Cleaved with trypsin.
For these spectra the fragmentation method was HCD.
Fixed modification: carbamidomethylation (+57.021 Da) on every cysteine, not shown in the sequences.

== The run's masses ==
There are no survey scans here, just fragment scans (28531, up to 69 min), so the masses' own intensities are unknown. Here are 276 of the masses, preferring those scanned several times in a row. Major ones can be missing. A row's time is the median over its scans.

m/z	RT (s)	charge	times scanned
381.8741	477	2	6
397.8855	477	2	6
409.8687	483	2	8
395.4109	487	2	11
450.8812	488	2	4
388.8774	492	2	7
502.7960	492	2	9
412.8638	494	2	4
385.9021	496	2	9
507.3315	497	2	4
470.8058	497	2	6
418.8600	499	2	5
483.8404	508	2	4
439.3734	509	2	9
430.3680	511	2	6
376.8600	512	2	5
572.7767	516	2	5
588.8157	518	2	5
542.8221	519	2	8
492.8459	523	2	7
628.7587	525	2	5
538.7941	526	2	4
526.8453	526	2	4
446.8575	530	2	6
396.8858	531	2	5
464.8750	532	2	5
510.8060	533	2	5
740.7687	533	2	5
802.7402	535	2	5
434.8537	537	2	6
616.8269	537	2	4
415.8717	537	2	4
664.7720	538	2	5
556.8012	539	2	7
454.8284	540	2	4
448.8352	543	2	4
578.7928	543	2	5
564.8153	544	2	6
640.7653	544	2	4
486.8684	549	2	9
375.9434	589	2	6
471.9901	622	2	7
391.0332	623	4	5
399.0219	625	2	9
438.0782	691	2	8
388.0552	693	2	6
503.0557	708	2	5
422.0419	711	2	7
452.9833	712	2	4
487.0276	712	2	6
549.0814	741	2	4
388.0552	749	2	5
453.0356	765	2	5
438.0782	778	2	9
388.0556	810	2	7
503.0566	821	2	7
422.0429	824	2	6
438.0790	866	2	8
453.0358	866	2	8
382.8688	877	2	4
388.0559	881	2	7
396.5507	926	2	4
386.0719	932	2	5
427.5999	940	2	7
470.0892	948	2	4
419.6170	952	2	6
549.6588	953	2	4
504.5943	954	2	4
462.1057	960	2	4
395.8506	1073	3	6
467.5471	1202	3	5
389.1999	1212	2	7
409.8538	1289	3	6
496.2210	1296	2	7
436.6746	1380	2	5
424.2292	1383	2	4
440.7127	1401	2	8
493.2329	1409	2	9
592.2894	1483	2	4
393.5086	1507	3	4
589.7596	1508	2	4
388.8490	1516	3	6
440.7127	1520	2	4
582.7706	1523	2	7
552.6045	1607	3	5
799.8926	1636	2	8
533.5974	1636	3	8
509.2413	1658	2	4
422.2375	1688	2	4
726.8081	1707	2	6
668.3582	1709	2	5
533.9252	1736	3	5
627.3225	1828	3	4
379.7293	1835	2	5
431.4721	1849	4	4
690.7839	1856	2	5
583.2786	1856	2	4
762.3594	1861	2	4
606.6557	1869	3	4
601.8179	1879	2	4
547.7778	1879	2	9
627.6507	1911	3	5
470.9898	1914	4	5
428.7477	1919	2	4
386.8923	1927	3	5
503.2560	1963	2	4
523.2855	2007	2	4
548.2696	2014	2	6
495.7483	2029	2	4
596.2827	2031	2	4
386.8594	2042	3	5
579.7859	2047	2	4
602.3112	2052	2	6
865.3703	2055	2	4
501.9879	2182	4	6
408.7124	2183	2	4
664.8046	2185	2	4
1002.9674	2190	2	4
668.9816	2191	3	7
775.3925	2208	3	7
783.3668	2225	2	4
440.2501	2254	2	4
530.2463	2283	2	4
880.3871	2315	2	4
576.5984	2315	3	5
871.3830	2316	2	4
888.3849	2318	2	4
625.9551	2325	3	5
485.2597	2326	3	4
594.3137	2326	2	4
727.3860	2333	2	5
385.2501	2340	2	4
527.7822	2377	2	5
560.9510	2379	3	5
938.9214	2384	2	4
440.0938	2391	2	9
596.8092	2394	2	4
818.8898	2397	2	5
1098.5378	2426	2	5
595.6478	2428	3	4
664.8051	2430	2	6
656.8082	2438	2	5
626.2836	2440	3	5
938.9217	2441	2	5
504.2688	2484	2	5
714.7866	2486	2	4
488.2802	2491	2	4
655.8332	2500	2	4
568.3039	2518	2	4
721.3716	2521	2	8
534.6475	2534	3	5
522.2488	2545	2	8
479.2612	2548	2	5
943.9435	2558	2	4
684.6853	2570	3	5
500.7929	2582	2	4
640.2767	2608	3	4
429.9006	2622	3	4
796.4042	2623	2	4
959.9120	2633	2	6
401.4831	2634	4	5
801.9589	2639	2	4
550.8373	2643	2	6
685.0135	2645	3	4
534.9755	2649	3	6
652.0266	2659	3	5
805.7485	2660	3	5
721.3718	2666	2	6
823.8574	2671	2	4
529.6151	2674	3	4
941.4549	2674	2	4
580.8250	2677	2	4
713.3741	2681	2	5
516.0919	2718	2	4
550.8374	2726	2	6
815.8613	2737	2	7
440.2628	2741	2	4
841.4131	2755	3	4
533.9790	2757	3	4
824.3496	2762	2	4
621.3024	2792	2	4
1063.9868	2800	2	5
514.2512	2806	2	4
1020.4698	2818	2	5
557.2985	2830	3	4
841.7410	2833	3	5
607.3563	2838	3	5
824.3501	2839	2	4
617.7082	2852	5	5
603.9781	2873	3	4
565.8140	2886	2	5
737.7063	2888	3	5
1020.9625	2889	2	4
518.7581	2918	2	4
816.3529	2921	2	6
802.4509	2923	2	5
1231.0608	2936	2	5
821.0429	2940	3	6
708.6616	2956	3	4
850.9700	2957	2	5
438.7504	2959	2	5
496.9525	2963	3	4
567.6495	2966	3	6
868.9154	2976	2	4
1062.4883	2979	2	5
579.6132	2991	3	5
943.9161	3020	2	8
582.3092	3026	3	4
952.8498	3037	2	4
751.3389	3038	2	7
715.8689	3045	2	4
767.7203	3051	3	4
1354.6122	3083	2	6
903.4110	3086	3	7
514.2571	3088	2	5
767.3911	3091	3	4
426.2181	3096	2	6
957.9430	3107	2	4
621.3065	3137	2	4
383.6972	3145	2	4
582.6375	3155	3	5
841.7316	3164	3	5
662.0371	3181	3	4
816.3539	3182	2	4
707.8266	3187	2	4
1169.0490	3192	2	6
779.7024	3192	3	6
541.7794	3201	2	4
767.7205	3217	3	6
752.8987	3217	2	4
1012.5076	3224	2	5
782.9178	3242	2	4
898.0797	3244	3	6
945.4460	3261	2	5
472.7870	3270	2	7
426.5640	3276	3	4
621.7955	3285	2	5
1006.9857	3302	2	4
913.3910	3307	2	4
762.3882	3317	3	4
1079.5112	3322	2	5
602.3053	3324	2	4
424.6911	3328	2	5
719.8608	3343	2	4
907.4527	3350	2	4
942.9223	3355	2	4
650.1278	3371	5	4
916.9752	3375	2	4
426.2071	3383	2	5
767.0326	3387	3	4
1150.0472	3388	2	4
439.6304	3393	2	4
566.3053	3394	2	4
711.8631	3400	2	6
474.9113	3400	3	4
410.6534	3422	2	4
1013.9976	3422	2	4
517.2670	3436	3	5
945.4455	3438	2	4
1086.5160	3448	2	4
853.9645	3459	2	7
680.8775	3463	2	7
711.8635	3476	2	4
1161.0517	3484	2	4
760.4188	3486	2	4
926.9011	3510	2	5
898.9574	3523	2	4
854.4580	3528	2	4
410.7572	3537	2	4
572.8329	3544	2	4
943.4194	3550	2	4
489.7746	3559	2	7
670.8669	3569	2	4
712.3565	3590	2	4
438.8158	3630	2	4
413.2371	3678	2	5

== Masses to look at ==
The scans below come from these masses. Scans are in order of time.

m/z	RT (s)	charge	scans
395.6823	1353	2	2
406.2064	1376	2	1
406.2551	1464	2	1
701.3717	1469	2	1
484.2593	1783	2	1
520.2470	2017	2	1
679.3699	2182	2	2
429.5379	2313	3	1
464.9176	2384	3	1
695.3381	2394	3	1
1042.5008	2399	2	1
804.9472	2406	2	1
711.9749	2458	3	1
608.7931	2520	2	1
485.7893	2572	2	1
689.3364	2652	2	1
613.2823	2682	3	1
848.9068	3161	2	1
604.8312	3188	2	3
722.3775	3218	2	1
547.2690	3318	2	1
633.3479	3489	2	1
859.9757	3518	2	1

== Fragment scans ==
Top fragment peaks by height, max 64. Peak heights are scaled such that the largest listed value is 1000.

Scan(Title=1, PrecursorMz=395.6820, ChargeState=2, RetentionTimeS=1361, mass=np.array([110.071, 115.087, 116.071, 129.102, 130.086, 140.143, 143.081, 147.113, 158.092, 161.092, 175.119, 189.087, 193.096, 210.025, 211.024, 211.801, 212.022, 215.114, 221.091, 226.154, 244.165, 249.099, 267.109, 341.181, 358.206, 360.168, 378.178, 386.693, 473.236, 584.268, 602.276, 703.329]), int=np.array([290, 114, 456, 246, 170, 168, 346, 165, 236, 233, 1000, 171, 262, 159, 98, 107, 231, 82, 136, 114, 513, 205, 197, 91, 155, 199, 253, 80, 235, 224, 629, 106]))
Shortlist:
- STEDNPK, probability 99%
Marked peaks: y1 = 147.11; y2 = 244.17; y3 = 358.21; y4 = 473.24; y5 = 602.28; y6 = 703.33; b2 = 189.09; y1-H2O = 129.10; y1-NH3 = 130.09; y2-H2O = 226.15; y3-NH3 = 341.18; y5-H2O = 584.27; a2 = 161.09

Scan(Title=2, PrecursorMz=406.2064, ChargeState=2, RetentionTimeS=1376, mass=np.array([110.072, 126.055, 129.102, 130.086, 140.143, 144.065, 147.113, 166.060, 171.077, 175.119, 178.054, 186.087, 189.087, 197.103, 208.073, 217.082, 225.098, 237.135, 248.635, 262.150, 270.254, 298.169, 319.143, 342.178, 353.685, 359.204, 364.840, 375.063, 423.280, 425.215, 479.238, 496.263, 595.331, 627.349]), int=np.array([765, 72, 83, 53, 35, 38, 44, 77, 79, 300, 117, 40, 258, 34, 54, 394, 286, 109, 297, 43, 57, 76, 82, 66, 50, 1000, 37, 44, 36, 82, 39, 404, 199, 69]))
Shortlist:
- SEVHPSR, probability 99%
Marked peaks: y1 = 175.12; y2 = 262.15; y3 = 359.20; y4 = 496.26; y4(2+) = 248.64; y5 = 595.33; y5(2+) = 298.17; b2 = 217.08; y3-NH3 = 342.18; y4-NH3 = 479.24; y6-H2O(2+) = 353.69; a2 = 189.09; internal VH = 237.14; Imm-H = 110.07

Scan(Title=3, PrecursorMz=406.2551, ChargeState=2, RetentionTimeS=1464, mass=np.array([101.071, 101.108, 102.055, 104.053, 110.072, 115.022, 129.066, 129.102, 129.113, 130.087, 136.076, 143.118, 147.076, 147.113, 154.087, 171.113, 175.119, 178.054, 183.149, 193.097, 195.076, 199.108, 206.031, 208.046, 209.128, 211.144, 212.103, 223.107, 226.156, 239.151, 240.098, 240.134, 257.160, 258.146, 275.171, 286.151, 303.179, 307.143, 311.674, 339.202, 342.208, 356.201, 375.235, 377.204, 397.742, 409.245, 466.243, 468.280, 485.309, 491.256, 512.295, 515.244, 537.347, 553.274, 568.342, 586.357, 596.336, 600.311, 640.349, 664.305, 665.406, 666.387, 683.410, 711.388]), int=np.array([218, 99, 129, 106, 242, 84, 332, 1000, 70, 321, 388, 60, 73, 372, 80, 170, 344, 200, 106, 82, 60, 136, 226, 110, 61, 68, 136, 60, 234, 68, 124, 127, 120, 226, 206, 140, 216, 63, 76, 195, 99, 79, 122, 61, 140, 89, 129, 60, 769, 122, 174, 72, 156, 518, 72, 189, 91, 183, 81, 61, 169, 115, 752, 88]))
Shortlist:
- KPTPIQK, probability 99%
Marked peaks: y1 = 147.11; y2 = 275.17; y4 = 485.31; y5 = 586.36; y6 = 683.41; y6(2+) = 342.21; b2 = 226.16; b6 = 665.41; y1-H2O = 129.10; y1-NH3 = 130.09; y2-H2O = 257.16; y2-NH3 = 258.15; y4-NH3 = 468.28; y5-H2O = 568.34; y6-NH3 = 666.39; b2-NH3 = 209.13; a1 = 101.11; precursor-NH3(2+) = 397.74; internal PIQ = 339.20; internal PTPI = 409.25; Imm-Q = 101.07

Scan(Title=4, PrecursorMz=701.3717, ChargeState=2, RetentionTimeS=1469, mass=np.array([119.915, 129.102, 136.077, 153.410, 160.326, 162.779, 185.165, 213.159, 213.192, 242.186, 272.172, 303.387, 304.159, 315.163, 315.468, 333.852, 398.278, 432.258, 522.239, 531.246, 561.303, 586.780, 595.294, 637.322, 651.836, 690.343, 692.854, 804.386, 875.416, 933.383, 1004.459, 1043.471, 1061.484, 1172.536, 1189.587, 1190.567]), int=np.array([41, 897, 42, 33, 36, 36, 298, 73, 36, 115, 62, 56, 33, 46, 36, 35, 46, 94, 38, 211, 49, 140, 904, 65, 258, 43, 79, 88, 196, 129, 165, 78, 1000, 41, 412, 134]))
Shortlist:
- VLKGEANEEERK, probability 99%
Marked peaks: y3 = 432.26; y4 = 561.30; y5 = 690.34; y6 = 804.39; y7 = 875.42; y8 = 1004.46; y9 = 1061.48; y9(2+) = 531.25; y10 = 1189.59; y10(2+) = 595.29; y11(2+) = 651.84; b2 = 213.16; b4 = 398.28; y1-H2O = 129.10; y9-H2O = 1043.47; y9-H2O(2+) = 522.24; y10-NH3(2+) = 586.78; a2 = 185.17; precursor-NH3(2+) = 692.85; internal LK = 242.19

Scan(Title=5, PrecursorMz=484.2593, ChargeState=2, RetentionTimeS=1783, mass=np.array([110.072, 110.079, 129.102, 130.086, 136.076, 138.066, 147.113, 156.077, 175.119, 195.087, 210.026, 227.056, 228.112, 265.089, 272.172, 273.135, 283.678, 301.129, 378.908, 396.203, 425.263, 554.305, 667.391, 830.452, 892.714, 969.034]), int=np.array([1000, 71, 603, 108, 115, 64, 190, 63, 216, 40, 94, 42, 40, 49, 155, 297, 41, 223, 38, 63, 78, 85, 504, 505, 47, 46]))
Shortlist:
- HYLELHR, probability 99%
Marked peaks: y1 = 175.12; y3 = 425.26; y4 = 554.31; y5 = 667.39; y6 = 830.45; b2 = 301.13; b3-H2O = 396.20; a2 = 273.14; Imm-H = 110.07; Imm-Y = 136.08

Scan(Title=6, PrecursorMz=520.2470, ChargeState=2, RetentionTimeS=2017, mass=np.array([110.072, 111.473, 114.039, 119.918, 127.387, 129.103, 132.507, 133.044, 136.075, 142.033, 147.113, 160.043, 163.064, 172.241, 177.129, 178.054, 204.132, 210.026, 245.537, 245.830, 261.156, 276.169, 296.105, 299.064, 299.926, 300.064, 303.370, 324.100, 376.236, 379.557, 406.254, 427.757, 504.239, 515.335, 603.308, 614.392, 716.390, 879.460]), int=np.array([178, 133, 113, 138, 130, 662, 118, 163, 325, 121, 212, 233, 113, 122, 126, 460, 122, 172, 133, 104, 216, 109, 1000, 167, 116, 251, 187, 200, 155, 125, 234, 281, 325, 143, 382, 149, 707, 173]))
Shortlist:
- CYLVNEGGK, probability 99%
Marked peaks: y1 = 147.11; y2 = 204.13; y3 = 261.16; y5 = 504.24; y6 = 603.31; y7 = 716.39; y8 = 879.46; b2 = 324.10; y1-H2O = 129.10; a1 = 133.04; a2 = 296.11; Imm-Y = 136.08

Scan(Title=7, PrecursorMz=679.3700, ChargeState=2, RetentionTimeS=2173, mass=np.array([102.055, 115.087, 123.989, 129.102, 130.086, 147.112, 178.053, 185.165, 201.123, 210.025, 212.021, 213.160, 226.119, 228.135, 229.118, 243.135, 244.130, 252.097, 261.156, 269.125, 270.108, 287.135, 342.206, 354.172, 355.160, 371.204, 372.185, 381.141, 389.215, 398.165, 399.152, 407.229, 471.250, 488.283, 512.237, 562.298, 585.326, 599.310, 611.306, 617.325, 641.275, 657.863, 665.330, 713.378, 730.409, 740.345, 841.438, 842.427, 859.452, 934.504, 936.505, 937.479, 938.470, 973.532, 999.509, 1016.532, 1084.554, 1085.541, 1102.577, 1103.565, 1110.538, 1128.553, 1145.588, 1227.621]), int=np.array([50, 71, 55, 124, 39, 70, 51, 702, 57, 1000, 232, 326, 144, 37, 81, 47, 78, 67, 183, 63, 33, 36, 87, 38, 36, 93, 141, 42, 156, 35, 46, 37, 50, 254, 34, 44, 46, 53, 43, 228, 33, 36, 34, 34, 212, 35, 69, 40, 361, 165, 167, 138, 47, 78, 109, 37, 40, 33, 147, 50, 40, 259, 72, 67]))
Shortlist:
- IVER[Deamidated]ELEVQNK, probability 90%
Marked peaks: y1 = 147.11; y2 = 261.16; y3 = 389.22; y4 = 488.28; y5 = 617.33; y6 = 730.41; y7 = 859.45; y8 = 1016.53; y9 = 1145.59; b2 = 213.16; b3 = 342.21; y1-H2O = 129.10; y1-NH3 = 130.09; y2-NH3 = 244.13; y3-H2O = 371.20; y3-NH3 = 372.19; y5-H2O = 599.31; y6-NH3 = 713.38; y7-H2O = 841.44; y7-NH3 = 842.43; y8-NH3 = 999.51; y9-NH3 = 1128.55; y10-NH3 = 1227.62; b5-NH3 = 611.31; a2 = 185.17; internal VE-CO = 201.12; internal VQ = 228.14; internal VE = 229.12; internal EL = 243.14; internal ER[Deamidated]-H2O = 269.13; internal ER[Deamidated] = 287.14; Imm-E = 102.06

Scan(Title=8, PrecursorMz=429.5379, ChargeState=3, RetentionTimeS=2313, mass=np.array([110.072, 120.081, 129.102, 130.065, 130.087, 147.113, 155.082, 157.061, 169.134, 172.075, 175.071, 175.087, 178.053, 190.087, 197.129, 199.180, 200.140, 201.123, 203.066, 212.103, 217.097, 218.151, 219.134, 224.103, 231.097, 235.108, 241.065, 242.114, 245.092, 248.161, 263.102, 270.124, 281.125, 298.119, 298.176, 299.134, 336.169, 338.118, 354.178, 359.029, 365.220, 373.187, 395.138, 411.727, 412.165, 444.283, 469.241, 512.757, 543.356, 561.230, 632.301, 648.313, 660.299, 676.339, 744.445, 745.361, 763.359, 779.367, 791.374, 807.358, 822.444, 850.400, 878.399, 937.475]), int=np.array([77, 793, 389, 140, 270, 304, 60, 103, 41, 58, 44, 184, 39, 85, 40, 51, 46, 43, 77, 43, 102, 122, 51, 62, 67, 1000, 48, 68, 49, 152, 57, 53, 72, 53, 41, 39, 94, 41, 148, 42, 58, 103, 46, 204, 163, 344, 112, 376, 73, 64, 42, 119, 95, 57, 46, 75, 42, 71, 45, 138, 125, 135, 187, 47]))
Shortlist:
- DFSDSDRVFAK, probability 99%
Marked peaks: y1 = 147.11; y2 = 218.15; y3 = 365.22; y7 = 822.44; y7(2+) = 411.73; y8 = 937.48; y8(2+) = 469.24; y9(2+) = 512.76; b2 = 263.10; b7(2+) = 412.17; y1-H2O = 129.10; y1-NH3 = 130.09; y2-H2O = 200.14; y2-NH3 = 201.12; b2-H2O = 245.09; a2 = 235.11; internal SD-CO = 175.07; internal SD = 203.07; Imm-F = 120.08

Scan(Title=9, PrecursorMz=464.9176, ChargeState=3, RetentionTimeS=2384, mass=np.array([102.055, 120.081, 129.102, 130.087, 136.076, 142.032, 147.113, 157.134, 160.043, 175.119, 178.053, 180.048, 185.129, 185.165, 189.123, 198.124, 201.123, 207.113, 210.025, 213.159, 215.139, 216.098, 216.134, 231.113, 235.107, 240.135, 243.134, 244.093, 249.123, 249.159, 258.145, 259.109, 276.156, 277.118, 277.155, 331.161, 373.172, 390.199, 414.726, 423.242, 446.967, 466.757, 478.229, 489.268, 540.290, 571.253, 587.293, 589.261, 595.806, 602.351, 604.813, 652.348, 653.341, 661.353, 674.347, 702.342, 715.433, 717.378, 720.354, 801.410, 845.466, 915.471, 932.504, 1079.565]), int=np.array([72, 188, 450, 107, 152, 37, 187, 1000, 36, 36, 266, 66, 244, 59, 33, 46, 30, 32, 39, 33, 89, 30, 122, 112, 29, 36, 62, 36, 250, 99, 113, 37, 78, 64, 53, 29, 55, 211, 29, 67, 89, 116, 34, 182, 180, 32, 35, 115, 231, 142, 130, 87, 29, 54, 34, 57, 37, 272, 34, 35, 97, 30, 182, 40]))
Shortlist:
- ALEFSKDIVNEK, probability 99%
Marked peaks: y1 = 147.11; y2 = 276.16; y3 = 390.20; y4 = 489.27; y5 = 602.35; y6 = 717.38; y7 = 845.47; y7(2+) = 423.24; y8 = 932.50; y8(2+) = 466.76; y9 = 1079.57; y9(2+) = 540.29; y10(2+) = 604.81; y11(2+) = 661.35; b2 = 185.13; y1-H2O = 129.10; y1-NH3 = 130.09; y2-H2O = 258.15; y3-NH3 = 373.17; y7-NH3(2+) = 414.73; y8-NH3 = 915.47; y10-H2O(2+) = 595.81; y11-H2O(2+) = 652.35; a2 = 157.13; internal IV-CO = 185.17; internal SK-H2O = 198.12; internal FS-CO = 207.11; internal IV = 213.16; internal LE-CO = 215.14; internal NE-CO = 216.10; internal SK = 216.13; internal FS = 235.11; internal LE = 243.13; internal NE = 244.09; internal EF-CO = 249.12; internal EF-H2O = 259.11; internal EF = 277.12; internal SKD = 331.16; internal FSKD = 478.23; Imm-E = 102.06; Imm-F = 120.08

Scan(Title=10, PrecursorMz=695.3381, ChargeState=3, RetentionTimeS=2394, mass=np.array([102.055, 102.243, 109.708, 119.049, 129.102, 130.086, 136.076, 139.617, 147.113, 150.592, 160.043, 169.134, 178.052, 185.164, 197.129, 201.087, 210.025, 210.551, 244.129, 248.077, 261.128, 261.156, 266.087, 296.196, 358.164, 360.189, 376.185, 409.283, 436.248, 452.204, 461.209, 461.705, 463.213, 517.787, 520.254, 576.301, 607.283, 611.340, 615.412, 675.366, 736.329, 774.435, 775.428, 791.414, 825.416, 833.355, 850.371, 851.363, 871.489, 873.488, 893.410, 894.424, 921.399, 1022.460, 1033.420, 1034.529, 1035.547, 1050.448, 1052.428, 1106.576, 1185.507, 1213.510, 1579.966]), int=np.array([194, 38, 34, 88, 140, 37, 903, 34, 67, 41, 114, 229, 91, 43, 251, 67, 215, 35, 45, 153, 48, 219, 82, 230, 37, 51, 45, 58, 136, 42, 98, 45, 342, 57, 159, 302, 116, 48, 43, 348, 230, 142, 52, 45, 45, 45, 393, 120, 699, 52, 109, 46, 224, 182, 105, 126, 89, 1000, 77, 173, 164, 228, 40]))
Shortlist:
- RFSESENAEYPVVISDNK, probability 99%
Marked peaks: y1 = 147.11; y2 = 261.16; y3 = 376.19; y4 = 463.21; y5 = 576.30; y6 = 675.37; y7 = 774.44; y8 = 871.49; y8(2+) = 436.25; y9(2+) = 517.79; b4 = 520.25; b5 = 607.28; b6 = 736.33; b7 = 850.37; b8 = 921.40; b8(2+) = 461.21; b9 = 1050.45; b10 = 1213.51; y1-H2O = 129.10; y1-NH3 = 130.09; y2-NH3 = 244.13; b7-NH3 = 833.36; b8-H2O(2+) = 452.20; b9-NH3 = 1033.42; a8 = 893.41; a9 = 1022.46; internal PV-CO = 169.13; internal PV = 197.13; internal AE = 201.09; internal PVV = 296.20; internal YPV = 360.19; internal PVVI = 409.28; internal PVVISD = 611.34; Imm-E = 102.06; Imm-Y = 136.08

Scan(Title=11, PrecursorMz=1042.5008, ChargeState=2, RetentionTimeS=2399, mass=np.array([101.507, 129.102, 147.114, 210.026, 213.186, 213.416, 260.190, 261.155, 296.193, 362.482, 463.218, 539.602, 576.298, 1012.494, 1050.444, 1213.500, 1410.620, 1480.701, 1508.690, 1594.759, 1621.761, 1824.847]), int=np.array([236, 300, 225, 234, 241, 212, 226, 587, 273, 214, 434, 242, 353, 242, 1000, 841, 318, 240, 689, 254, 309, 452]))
Same neutral mass as scan 10, in a different charge state and at about the same time. Recurring here: scan 10's b9, b10, y1, y2, y4 and y5.
Shortlist:
- RFSESENAEYPVVISDNK, probability 90%
Marked peaks: y1 = 147.11; y2 = 261.16; y4 = 463.22; y5 = 576.30; b9 = 1050.44; b10 = 1213.50; b13 = 1508.69; b14 = 1621.76; y1-H2O = 129.10; a13 = 1480.70

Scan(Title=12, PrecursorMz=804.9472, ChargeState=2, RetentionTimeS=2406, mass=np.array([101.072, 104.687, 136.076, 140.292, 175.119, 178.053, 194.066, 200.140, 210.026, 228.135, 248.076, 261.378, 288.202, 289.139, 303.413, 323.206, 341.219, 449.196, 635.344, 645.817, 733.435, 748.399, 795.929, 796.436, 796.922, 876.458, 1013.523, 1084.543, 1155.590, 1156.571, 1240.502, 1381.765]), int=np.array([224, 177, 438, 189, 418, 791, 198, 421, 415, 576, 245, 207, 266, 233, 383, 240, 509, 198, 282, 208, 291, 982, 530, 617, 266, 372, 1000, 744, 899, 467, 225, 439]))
Shortlist:
- QVLIAAHQPAYELR, probability 99%
Marked peaks: y1 = 175.12; y2 = 288.20; y6 = 748.40; y7 = 876.46; y8 = 1013.52; y9 = 1084.54; y10 = 1155.59; y12 = 1381.77; b2 = 228.14; b3 = 341.22; b7 = 733.44; b3-H2O = 323.21; a1 = 101.07; a2 = 200.14; precursor-H2O(2+) = 795.93; precursor-NH3(2+) = 796.44; Imm-Y = 136.08

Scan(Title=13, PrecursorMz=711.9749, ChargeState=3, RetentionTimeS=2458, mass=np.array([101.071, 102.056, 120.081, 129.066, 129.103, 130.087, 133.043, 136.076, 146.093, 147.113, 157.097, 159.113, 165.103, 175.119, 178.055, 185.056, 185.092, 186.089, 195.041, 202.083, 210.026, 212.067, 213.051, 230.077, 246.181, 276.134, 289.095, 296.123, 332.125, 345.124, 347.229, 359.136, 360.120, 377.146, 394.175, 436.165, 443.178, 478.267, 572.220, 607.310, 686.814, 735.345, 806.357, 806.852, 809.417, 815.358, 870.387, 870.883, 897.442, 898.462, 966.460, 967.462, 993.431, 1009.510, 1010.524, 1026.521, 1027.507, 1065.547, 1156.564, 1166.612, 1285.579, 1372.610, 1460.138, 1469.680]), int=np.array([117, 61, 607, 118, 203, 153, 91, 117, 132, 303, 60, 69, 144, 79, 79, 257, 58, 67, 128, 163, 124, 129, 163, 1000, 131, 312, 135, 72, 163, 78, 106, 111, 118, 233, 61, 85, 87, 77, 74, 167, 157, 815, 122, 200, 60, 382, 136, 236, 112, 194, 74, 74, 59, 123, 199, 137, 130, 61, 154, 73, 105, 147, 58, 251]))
Shortlist:
- DNFQCPSEEEYKEMTVK, probability 99%
Marked peaks: y1 = 147.11; y2 = 246.18; y3 = 347.23; y4 = 478.27; y5 = 607.31; y7 = 898.46; y8 = 1027.51; y9 = 1156.56; y10 = 1285.58; y11 = 1372.61; y11(2+) = 686.81; y12 = 1469.68; y12(2+) = 735.35; y13(2+) = 815.36; b2 = 230.08; b3 = 377.15; y1-H2O = 129.10; y1-NH3 = 130.09; y8-H2O = 1009.51; y13-H2O(2+) = 806.36; y13-NH3(2+) = 806.85; y14-H2O(2+) = 870.39; y14-NH3(2+) = 870.88; b2-H2O = 212.07; b2-NH3 = 213.05; b3-H2O = 359.14; b3-NH3 = 360.12; a2 = 202.08; internal PS-CO = 157.10; internal PS = 185.09; internal FQ = 276.13; internal QC = 289.10; internal CPS = 345.12; internal FQC = 436.17; internal PSEE = 443.18; internal PSEEE = 572.22; Imm-Q = 101.07; Imm-E = 102.06; Imm-F = 120.08; Imm-C(cam) = 133.04; Imm-Y = 136.08

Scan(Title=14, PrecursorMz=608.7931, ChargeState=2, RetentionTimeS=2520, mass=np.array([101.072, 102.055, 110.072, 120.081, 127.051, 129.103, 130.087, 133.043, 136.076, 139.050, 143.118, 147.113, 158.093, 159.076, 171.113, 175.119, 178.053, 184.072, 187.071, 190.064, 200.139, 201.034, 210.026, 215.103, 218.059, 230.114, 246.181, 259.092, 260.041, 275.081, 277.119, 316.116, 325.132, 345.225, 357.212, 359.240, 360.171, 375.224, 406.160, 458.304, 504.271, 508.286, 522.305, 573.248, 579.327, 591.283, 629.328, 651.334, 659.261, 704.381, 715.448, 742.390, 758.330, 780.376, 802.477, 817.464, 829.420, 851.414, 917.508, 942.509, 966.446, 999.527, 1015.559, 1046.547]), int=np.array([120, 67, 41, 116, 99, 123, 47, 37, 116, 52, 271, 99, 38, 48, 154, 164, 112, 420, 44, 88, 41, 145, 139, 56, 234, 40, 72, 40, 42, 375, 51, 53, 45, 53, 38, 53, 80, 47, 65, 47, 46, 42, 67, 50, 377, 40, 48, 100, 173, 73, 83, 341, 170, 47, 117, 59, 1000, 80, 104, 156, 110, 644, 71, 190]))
Shortlist:
- GCGLSYGYAIR, probability 99%
Marked peaks: y1 = 175.12; y3 = 359.24; y4 = 522.31; y5 = 579.33; y6 = 742.39; y7 = 829.42; y8 = 942.51; y9 = 999.53; b2 = 218.06; b3 = 275.08; y1-NH3 = 158.09; a2 = 190.06; internal GL-CO = 143.12; internal GL = 171.11; Imm-C(cam) = 133.04; Imm-Y = 136.08

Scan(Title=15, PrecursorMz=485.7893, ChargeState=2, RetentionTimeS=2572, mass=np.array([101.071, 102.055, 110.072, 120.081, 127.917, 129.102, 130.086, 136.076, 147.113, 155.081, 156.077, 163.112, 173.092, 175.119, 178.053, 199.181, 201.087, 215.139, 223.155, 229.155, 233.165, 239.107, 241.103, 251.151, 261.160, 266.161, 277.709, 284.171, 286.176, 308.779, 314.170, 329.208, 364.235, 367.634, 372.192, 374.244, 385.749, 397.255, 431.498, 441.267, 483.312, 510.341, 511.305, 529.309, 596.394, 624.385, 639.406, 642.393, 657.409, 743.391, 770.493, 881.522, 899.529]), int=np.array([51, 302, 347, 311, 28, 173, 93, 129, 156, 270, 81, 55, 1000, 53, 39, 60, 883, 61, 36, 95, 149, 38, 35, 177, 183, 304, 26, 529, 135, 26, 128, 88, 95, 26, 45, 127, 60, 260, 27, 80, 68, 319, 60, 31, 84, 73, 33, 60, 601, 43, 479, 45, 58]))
Shortlist:
- AELFLLHK, probability 99%
Marked peaks: y1 = 147.11; y2 = 284.17; y3 = 397.26; y4 = 510.34; y5 = 657.41; y5(2+) = 329.21; y6 = 770.49; y6(2+) = 385.75; y7 = 899.53; b2 = 201.09; b3 = 314.17; y1-H2O = 129.10; y1-NH3 = 130.09; y2-H2O = 266.16; y7-H2O = 881.52; y7-H2O(2+) = 441.27; a2 = 173.09; a3 = 286.18; internal LH-CO = 223.16; internal LF-CO = 233.17; internal LH = 251.15; internal LF = 261.16; internal LLH = 364.24; internal LFL = 374.24; internal FLLH = 511.31; Imm-E = 102.06; Imm-H = 110.07; Imm-F = 120.08

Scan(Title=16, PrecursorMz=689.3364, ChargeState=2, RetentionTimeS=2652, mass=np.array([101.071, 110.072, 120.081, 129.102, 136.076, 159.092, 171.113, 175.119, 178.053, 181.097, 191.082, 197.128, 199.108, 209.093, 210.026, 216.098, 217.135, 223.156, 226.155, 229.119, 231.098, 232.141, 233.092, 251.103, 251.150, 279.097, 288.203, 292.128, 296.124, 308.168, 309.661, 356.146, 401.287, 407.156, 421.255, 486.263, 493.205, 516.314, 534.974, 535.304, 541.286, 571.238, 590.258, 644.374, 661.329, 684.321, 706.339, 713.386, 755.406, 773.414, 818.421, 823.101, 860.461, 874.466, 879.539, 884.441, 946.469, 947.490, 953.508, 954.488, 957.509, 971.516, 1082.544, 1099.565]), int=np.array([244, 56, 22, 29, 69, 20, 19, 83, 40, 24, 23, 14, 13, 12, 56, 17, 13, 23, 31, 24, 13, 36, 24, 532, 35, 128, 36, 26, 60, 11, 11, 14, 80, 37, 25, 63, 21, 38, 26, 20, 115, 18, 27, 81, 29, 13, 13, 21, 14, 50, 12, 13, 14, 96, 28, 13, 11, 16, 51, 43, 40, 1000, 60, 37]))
Shortlist:
- DYQPTEQDILR, probability 99%
Marked peaks: y1 = 175.12; y2 = 288.20; y3 = 401.29; y4 = 516.31; y5 = 644.37; y6 = 773.41; y7 = 874.47; y8 = 971.52; y8(2+) = 486.26; y9 = 1099.57; b2 = 279.10; b3 = 407.16; y6-H2O = 755.41; y8-H2O = 953.51; y8-NH3 = 954.49; y9-NH3 = 1082.54; y9-H2O(2+) = 541.29; a2 = 251.10; internal PT-CO = 171.11; internal PT-H2O = 181.10; internal PT = 199.11; internal DI = 229.12; internal TE = 231.10; internal YQ = 292.13; internal PTEQD = 571.24; internal PTEQDI = 684.32; Imm-Q = 101.07; Imm-Y = 136.08

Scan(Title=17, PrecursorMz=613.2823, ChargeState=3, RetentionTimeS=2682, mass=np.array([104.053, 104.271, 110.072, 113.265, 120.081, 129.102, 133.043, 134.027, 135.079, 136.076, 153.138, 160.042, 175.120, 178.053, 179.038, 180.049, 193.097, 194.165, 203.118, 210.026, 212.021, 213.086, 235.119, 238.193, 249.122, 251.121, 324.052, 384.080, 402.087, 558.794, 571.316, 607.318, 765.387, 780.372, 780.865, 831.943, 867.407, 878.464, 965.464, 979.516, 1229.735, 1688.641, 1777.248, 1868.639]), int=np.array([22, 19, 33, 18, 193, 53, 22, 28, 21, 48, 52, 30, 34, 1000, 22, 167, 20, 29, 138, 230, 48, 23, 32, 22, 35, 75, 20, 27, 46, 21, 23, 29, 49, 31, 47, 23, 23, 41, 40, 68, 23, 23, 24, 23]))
Shortlist:
- FMADCPHTIGVEFGTR, probability 90%
Marked peaks: y1 = 175.12; y7 = 765.39; y8 = 878.46; y9 = 979.52; y10(2+) = 558.79; y11(2+) = 607.32; y14(2+) = 780.37; a2 = 251.12; Imm-M = 104.05; Imm-H = 110.07; Imm-F = 120.08; Imm-C(cam) = 133.04

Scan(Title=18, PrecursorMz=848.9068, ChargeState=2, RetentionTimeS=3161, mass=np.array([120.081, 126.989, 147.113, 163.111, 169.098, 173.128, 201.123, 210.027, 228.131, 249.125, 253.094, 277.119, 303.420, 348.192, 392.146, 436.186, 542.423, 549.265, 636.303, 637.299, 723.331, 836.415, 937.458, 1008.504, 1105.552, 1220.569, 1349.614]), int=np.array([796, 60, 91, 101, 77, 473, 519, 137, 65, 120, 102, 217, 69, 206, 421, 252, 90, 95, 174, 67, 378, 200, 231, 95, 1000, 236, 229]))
Shortlist:
- SLFEDPATLSSICEK, probability 99%
Marked peaks: y1 = 147.11; y3 = 436.19; y4 = 549.27; y5 = 636.30; y6 = 723.33; y7 = 836.42; y8 = 937.46; y9 = 1008.50; y10 = 1105.55; y11 = 1220.57; y12 = 1349.61; b2 = 201.12; b3 = 348.19; a2 = 173.13; internal PA = 169.10; internal FE-CO = 249.13; internal FE = 277.12; internal FED = 392.15; Imm-F = 120.08

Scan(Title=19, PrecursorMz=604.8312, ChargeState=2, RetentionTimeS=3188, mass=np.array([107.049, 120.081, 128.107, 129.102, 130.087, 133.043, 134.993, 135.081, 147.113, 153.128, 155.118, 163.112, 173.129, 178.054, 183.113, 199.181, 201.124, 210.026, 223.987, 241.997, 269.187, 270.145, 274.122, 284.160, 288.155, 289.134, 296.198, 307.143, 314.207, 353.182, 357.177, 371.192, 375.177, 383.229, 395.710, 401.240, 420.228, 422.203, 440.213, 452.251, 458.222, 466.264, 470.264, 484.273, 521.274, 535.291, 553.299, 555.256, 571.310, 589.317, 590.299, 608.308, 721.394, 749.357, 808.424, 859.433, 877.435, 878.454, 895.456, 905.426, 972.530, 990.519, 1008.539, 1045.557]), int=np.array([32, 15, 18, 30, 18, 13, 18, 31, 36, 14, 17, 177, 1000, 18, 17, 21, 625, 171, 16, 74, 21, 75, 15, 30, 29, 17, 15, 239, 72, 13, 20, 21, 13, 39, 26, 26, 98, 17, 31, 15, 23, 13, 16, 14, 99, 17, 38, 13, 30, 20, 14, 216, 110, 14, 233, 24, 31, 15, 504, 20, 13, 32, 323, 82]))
Shortlist:
- SLLSSLSTLCK, probability 99%
Marked peaks: y1 = 147.11; y2 = 307.14; y3 = 420.23; y4 = 521.27; y5 = 608.31; y6 = 721.39; y7 = 808.42; y8 = 895.46; y9 = 1008.54; b2 = 201.12; b3 = 314.21; b4 = 401.24; y1-H2O = 129.10; y1-NH3 = 130.09; y2-H2O = 289.13; y5-H2O = 590.30; y7-H2O(2+) = 395.71; b2-H2O = 183.11; b3-H2O = 296.20; b4-H2O = 383.23; b5-H2O = 470.26; a2 = 173.13; internal LSS-H2O = 270.15; internal LC = 274.12; internal LSS = 288.16; Imm-C(cam) = 133.04

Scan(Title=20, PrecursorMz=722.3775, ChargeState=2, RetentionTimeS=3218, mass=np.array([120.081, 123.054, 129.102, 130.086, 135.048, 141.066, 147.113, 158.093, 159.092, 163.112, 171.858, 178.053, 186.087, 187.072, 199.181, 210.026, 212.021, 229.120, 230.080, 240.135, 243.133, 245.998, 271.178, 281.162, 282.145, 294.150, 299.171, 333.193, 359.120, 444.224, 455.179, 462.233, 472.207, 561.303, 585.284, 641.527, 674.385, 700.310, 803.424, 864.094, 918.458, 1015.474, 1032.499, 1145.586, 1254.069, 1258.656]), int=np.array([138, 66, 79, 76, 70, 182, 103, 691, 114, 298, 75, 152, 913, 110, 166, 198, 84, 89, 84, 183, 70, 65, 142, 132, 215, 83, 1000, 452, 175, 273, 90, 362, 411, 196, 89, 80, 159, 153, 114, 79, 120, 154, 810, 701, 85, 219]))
Shortlist:
- NALINDELVEWK, probability 99%
Marked peaks: y1 = 147.11; y2 = 333.19; y3 = 462.23; y4 = 561.30; y5 = 674.39; y6 = 803.42; y7 = 918.46; y8 = 1032.50; y9 = 1145.59; y10 = 1258.66; b2 = 186.09; b3 = 299.17; y1-H2O = 129.10; y1-NH3 = 130.09; y3-H2O = 444.22; y8-NH3 = 1015.47; b3-H2O = 281.16; b3-NH3 = 282.15; a2 = 158.09; a3 = 271.18; internal VE = 229.12; internal EL = 243.13; internal NDE = 359.12; internal INDE = 472.21; Imm-W = 159.09

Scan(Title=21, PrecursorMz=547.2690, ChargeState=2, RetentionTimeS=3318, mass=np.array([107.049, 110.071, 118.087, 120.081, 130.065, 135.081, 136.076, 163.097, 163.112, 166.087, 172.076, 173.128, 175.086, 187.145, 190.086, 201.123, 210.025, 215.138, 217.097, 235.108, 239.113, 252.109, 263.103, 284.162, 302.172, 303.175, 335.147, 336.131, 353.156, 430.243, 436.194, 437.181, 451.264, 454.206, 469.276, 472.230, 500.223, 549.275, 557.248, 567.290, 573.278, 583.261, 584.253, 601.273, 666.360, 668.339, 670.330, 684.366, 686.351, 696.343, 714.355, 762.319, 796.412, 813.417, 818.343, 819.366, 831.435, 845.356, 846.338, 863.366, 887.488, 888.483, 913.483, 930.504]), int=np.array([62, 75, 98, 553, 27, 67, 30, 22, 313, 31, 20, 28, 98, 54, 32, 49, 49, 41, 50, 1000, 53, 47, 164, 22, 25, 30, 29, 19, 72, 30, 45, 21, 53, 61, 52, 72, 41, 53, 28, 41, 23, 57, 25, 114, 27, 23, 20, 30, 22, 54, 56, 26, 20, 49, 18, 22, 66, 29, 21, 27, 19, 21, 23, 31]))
Shortlist:
- DFFTNHTLV, probability 99%
Marked peaks: y1 = 118.09; y4 = 469.28; y6 = 684.37; y7 = 831.44; b2 = 263.10; b6 = 762.32; b7 = 863.37; y4-H2O = 451.26; y6-H2O = 666.36; y7-H2O = 813.42; b7-H2O = 845.36; b7-NH3 = 846.34; a2 = 235.11; internal TL-CO = 187.15; internal TL = 215.14; internal HT = 239.11; internal NH = 252.11; internal TNH-H2O = 335.15; internal TNH = 353.16; internal TNHT = 454.21; internal FTNH = 500.22; Imm-H = 110.07; Imm-F = 120.08

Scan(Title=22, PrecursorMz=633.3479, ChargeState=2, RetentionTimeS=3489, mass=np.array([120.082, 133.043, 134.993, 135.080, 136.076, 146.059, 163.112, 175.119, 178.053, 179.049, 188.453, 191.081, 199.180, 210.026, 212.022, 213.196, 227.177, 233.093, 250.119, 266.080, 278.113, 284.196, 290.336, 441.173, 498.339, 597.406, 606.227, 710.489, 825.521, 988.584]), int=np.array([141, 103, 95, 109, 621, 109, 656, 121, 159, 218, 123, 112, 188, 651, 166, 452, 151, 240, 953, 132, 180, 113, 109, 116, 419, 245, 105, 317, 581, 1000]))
Shortlist:
- NYYDLVPILR, probability 99%
Marked peaks: y1 = 175.12; y4 = 498.34; y5 = 597.41; y6 = 710.49; y7 = 825.52; y8 = 988.58; b2 = 278.11; b3 = 441.17; a2 = 250.12; internal IL-CO = 199.18; internal IL = 227.18; Imm-Y = 136.08

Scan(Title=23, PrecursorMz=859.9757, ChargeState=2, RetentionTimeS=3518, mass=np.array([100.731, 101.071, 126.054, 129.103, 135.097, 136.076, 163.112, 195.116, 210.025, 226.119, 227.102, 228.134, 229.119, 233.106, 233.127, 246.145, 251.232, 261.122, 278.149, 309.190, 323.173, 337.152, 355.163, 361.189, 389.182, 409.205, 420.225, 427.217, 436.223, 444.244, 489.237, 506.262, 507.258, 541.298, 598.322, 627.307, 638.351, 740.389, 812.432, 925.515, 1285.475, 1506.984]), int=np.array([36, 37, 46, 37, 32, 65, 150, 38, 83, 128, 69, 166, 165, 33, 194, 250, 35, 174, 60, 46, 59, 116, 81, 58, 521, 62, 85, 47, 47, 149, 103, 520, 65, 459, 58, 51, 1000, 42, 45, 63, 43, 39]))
Shortlist:
- LDAGGLAAARALPPPQSL selected as M+1, probability 50%
Marked peaks: y4 = 444.24; y5 = 541.30; y6 = 638.35; b2 = 229.12; b7 = 598.32; b9 = 740.39; y4-NH3 = 427.22; internal GGL = 228.13; internal PPQ = 323.17; internal PPPQ = 420.23; internal PPPQS = 507.26; Imm-Q = 101.07

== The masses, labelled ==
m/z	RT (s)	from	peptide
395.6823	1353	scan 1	STEDNPK
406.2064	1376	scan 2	SEVHPSR
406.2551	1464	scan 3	KPTPIQK
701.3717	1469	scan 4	VLKGEANEEERK
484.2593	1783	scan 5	HYLELHR
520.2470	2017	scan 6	CYLVNEGGK
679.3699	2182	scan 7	IVER[Deamidated]ELEVQNK
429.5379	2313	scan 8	DFSDSDRVFAK
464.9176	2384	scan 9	ALEFSKDIVNEK
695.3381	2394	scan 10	RFSESENAEYPVVISDNK
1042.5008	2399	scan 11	RFSESENAEYPVVISDNK
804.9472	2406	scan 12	QVLIAAHQPAYELR
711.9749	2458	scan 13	DNFQCPSEEEYKEMTVK
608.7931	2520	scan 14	GCGLSYGYAIR
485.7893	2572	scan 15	AELFLLHK
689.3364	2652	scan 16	DYQPTEQDILR
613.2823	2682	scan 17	FMADCPHTIGVEFGTR
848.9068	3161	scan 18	SLFEDPATLSSICEK
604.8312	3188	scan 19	SLLSSLSTLCK
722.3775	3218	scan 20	NALINDELVEWK
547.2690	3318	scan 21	DFFTNHTLV
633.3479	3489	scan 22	NYYDLVPILR
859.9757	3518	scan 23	LDAGGLAAARALPPPQSL selected as M+1 (uncertain)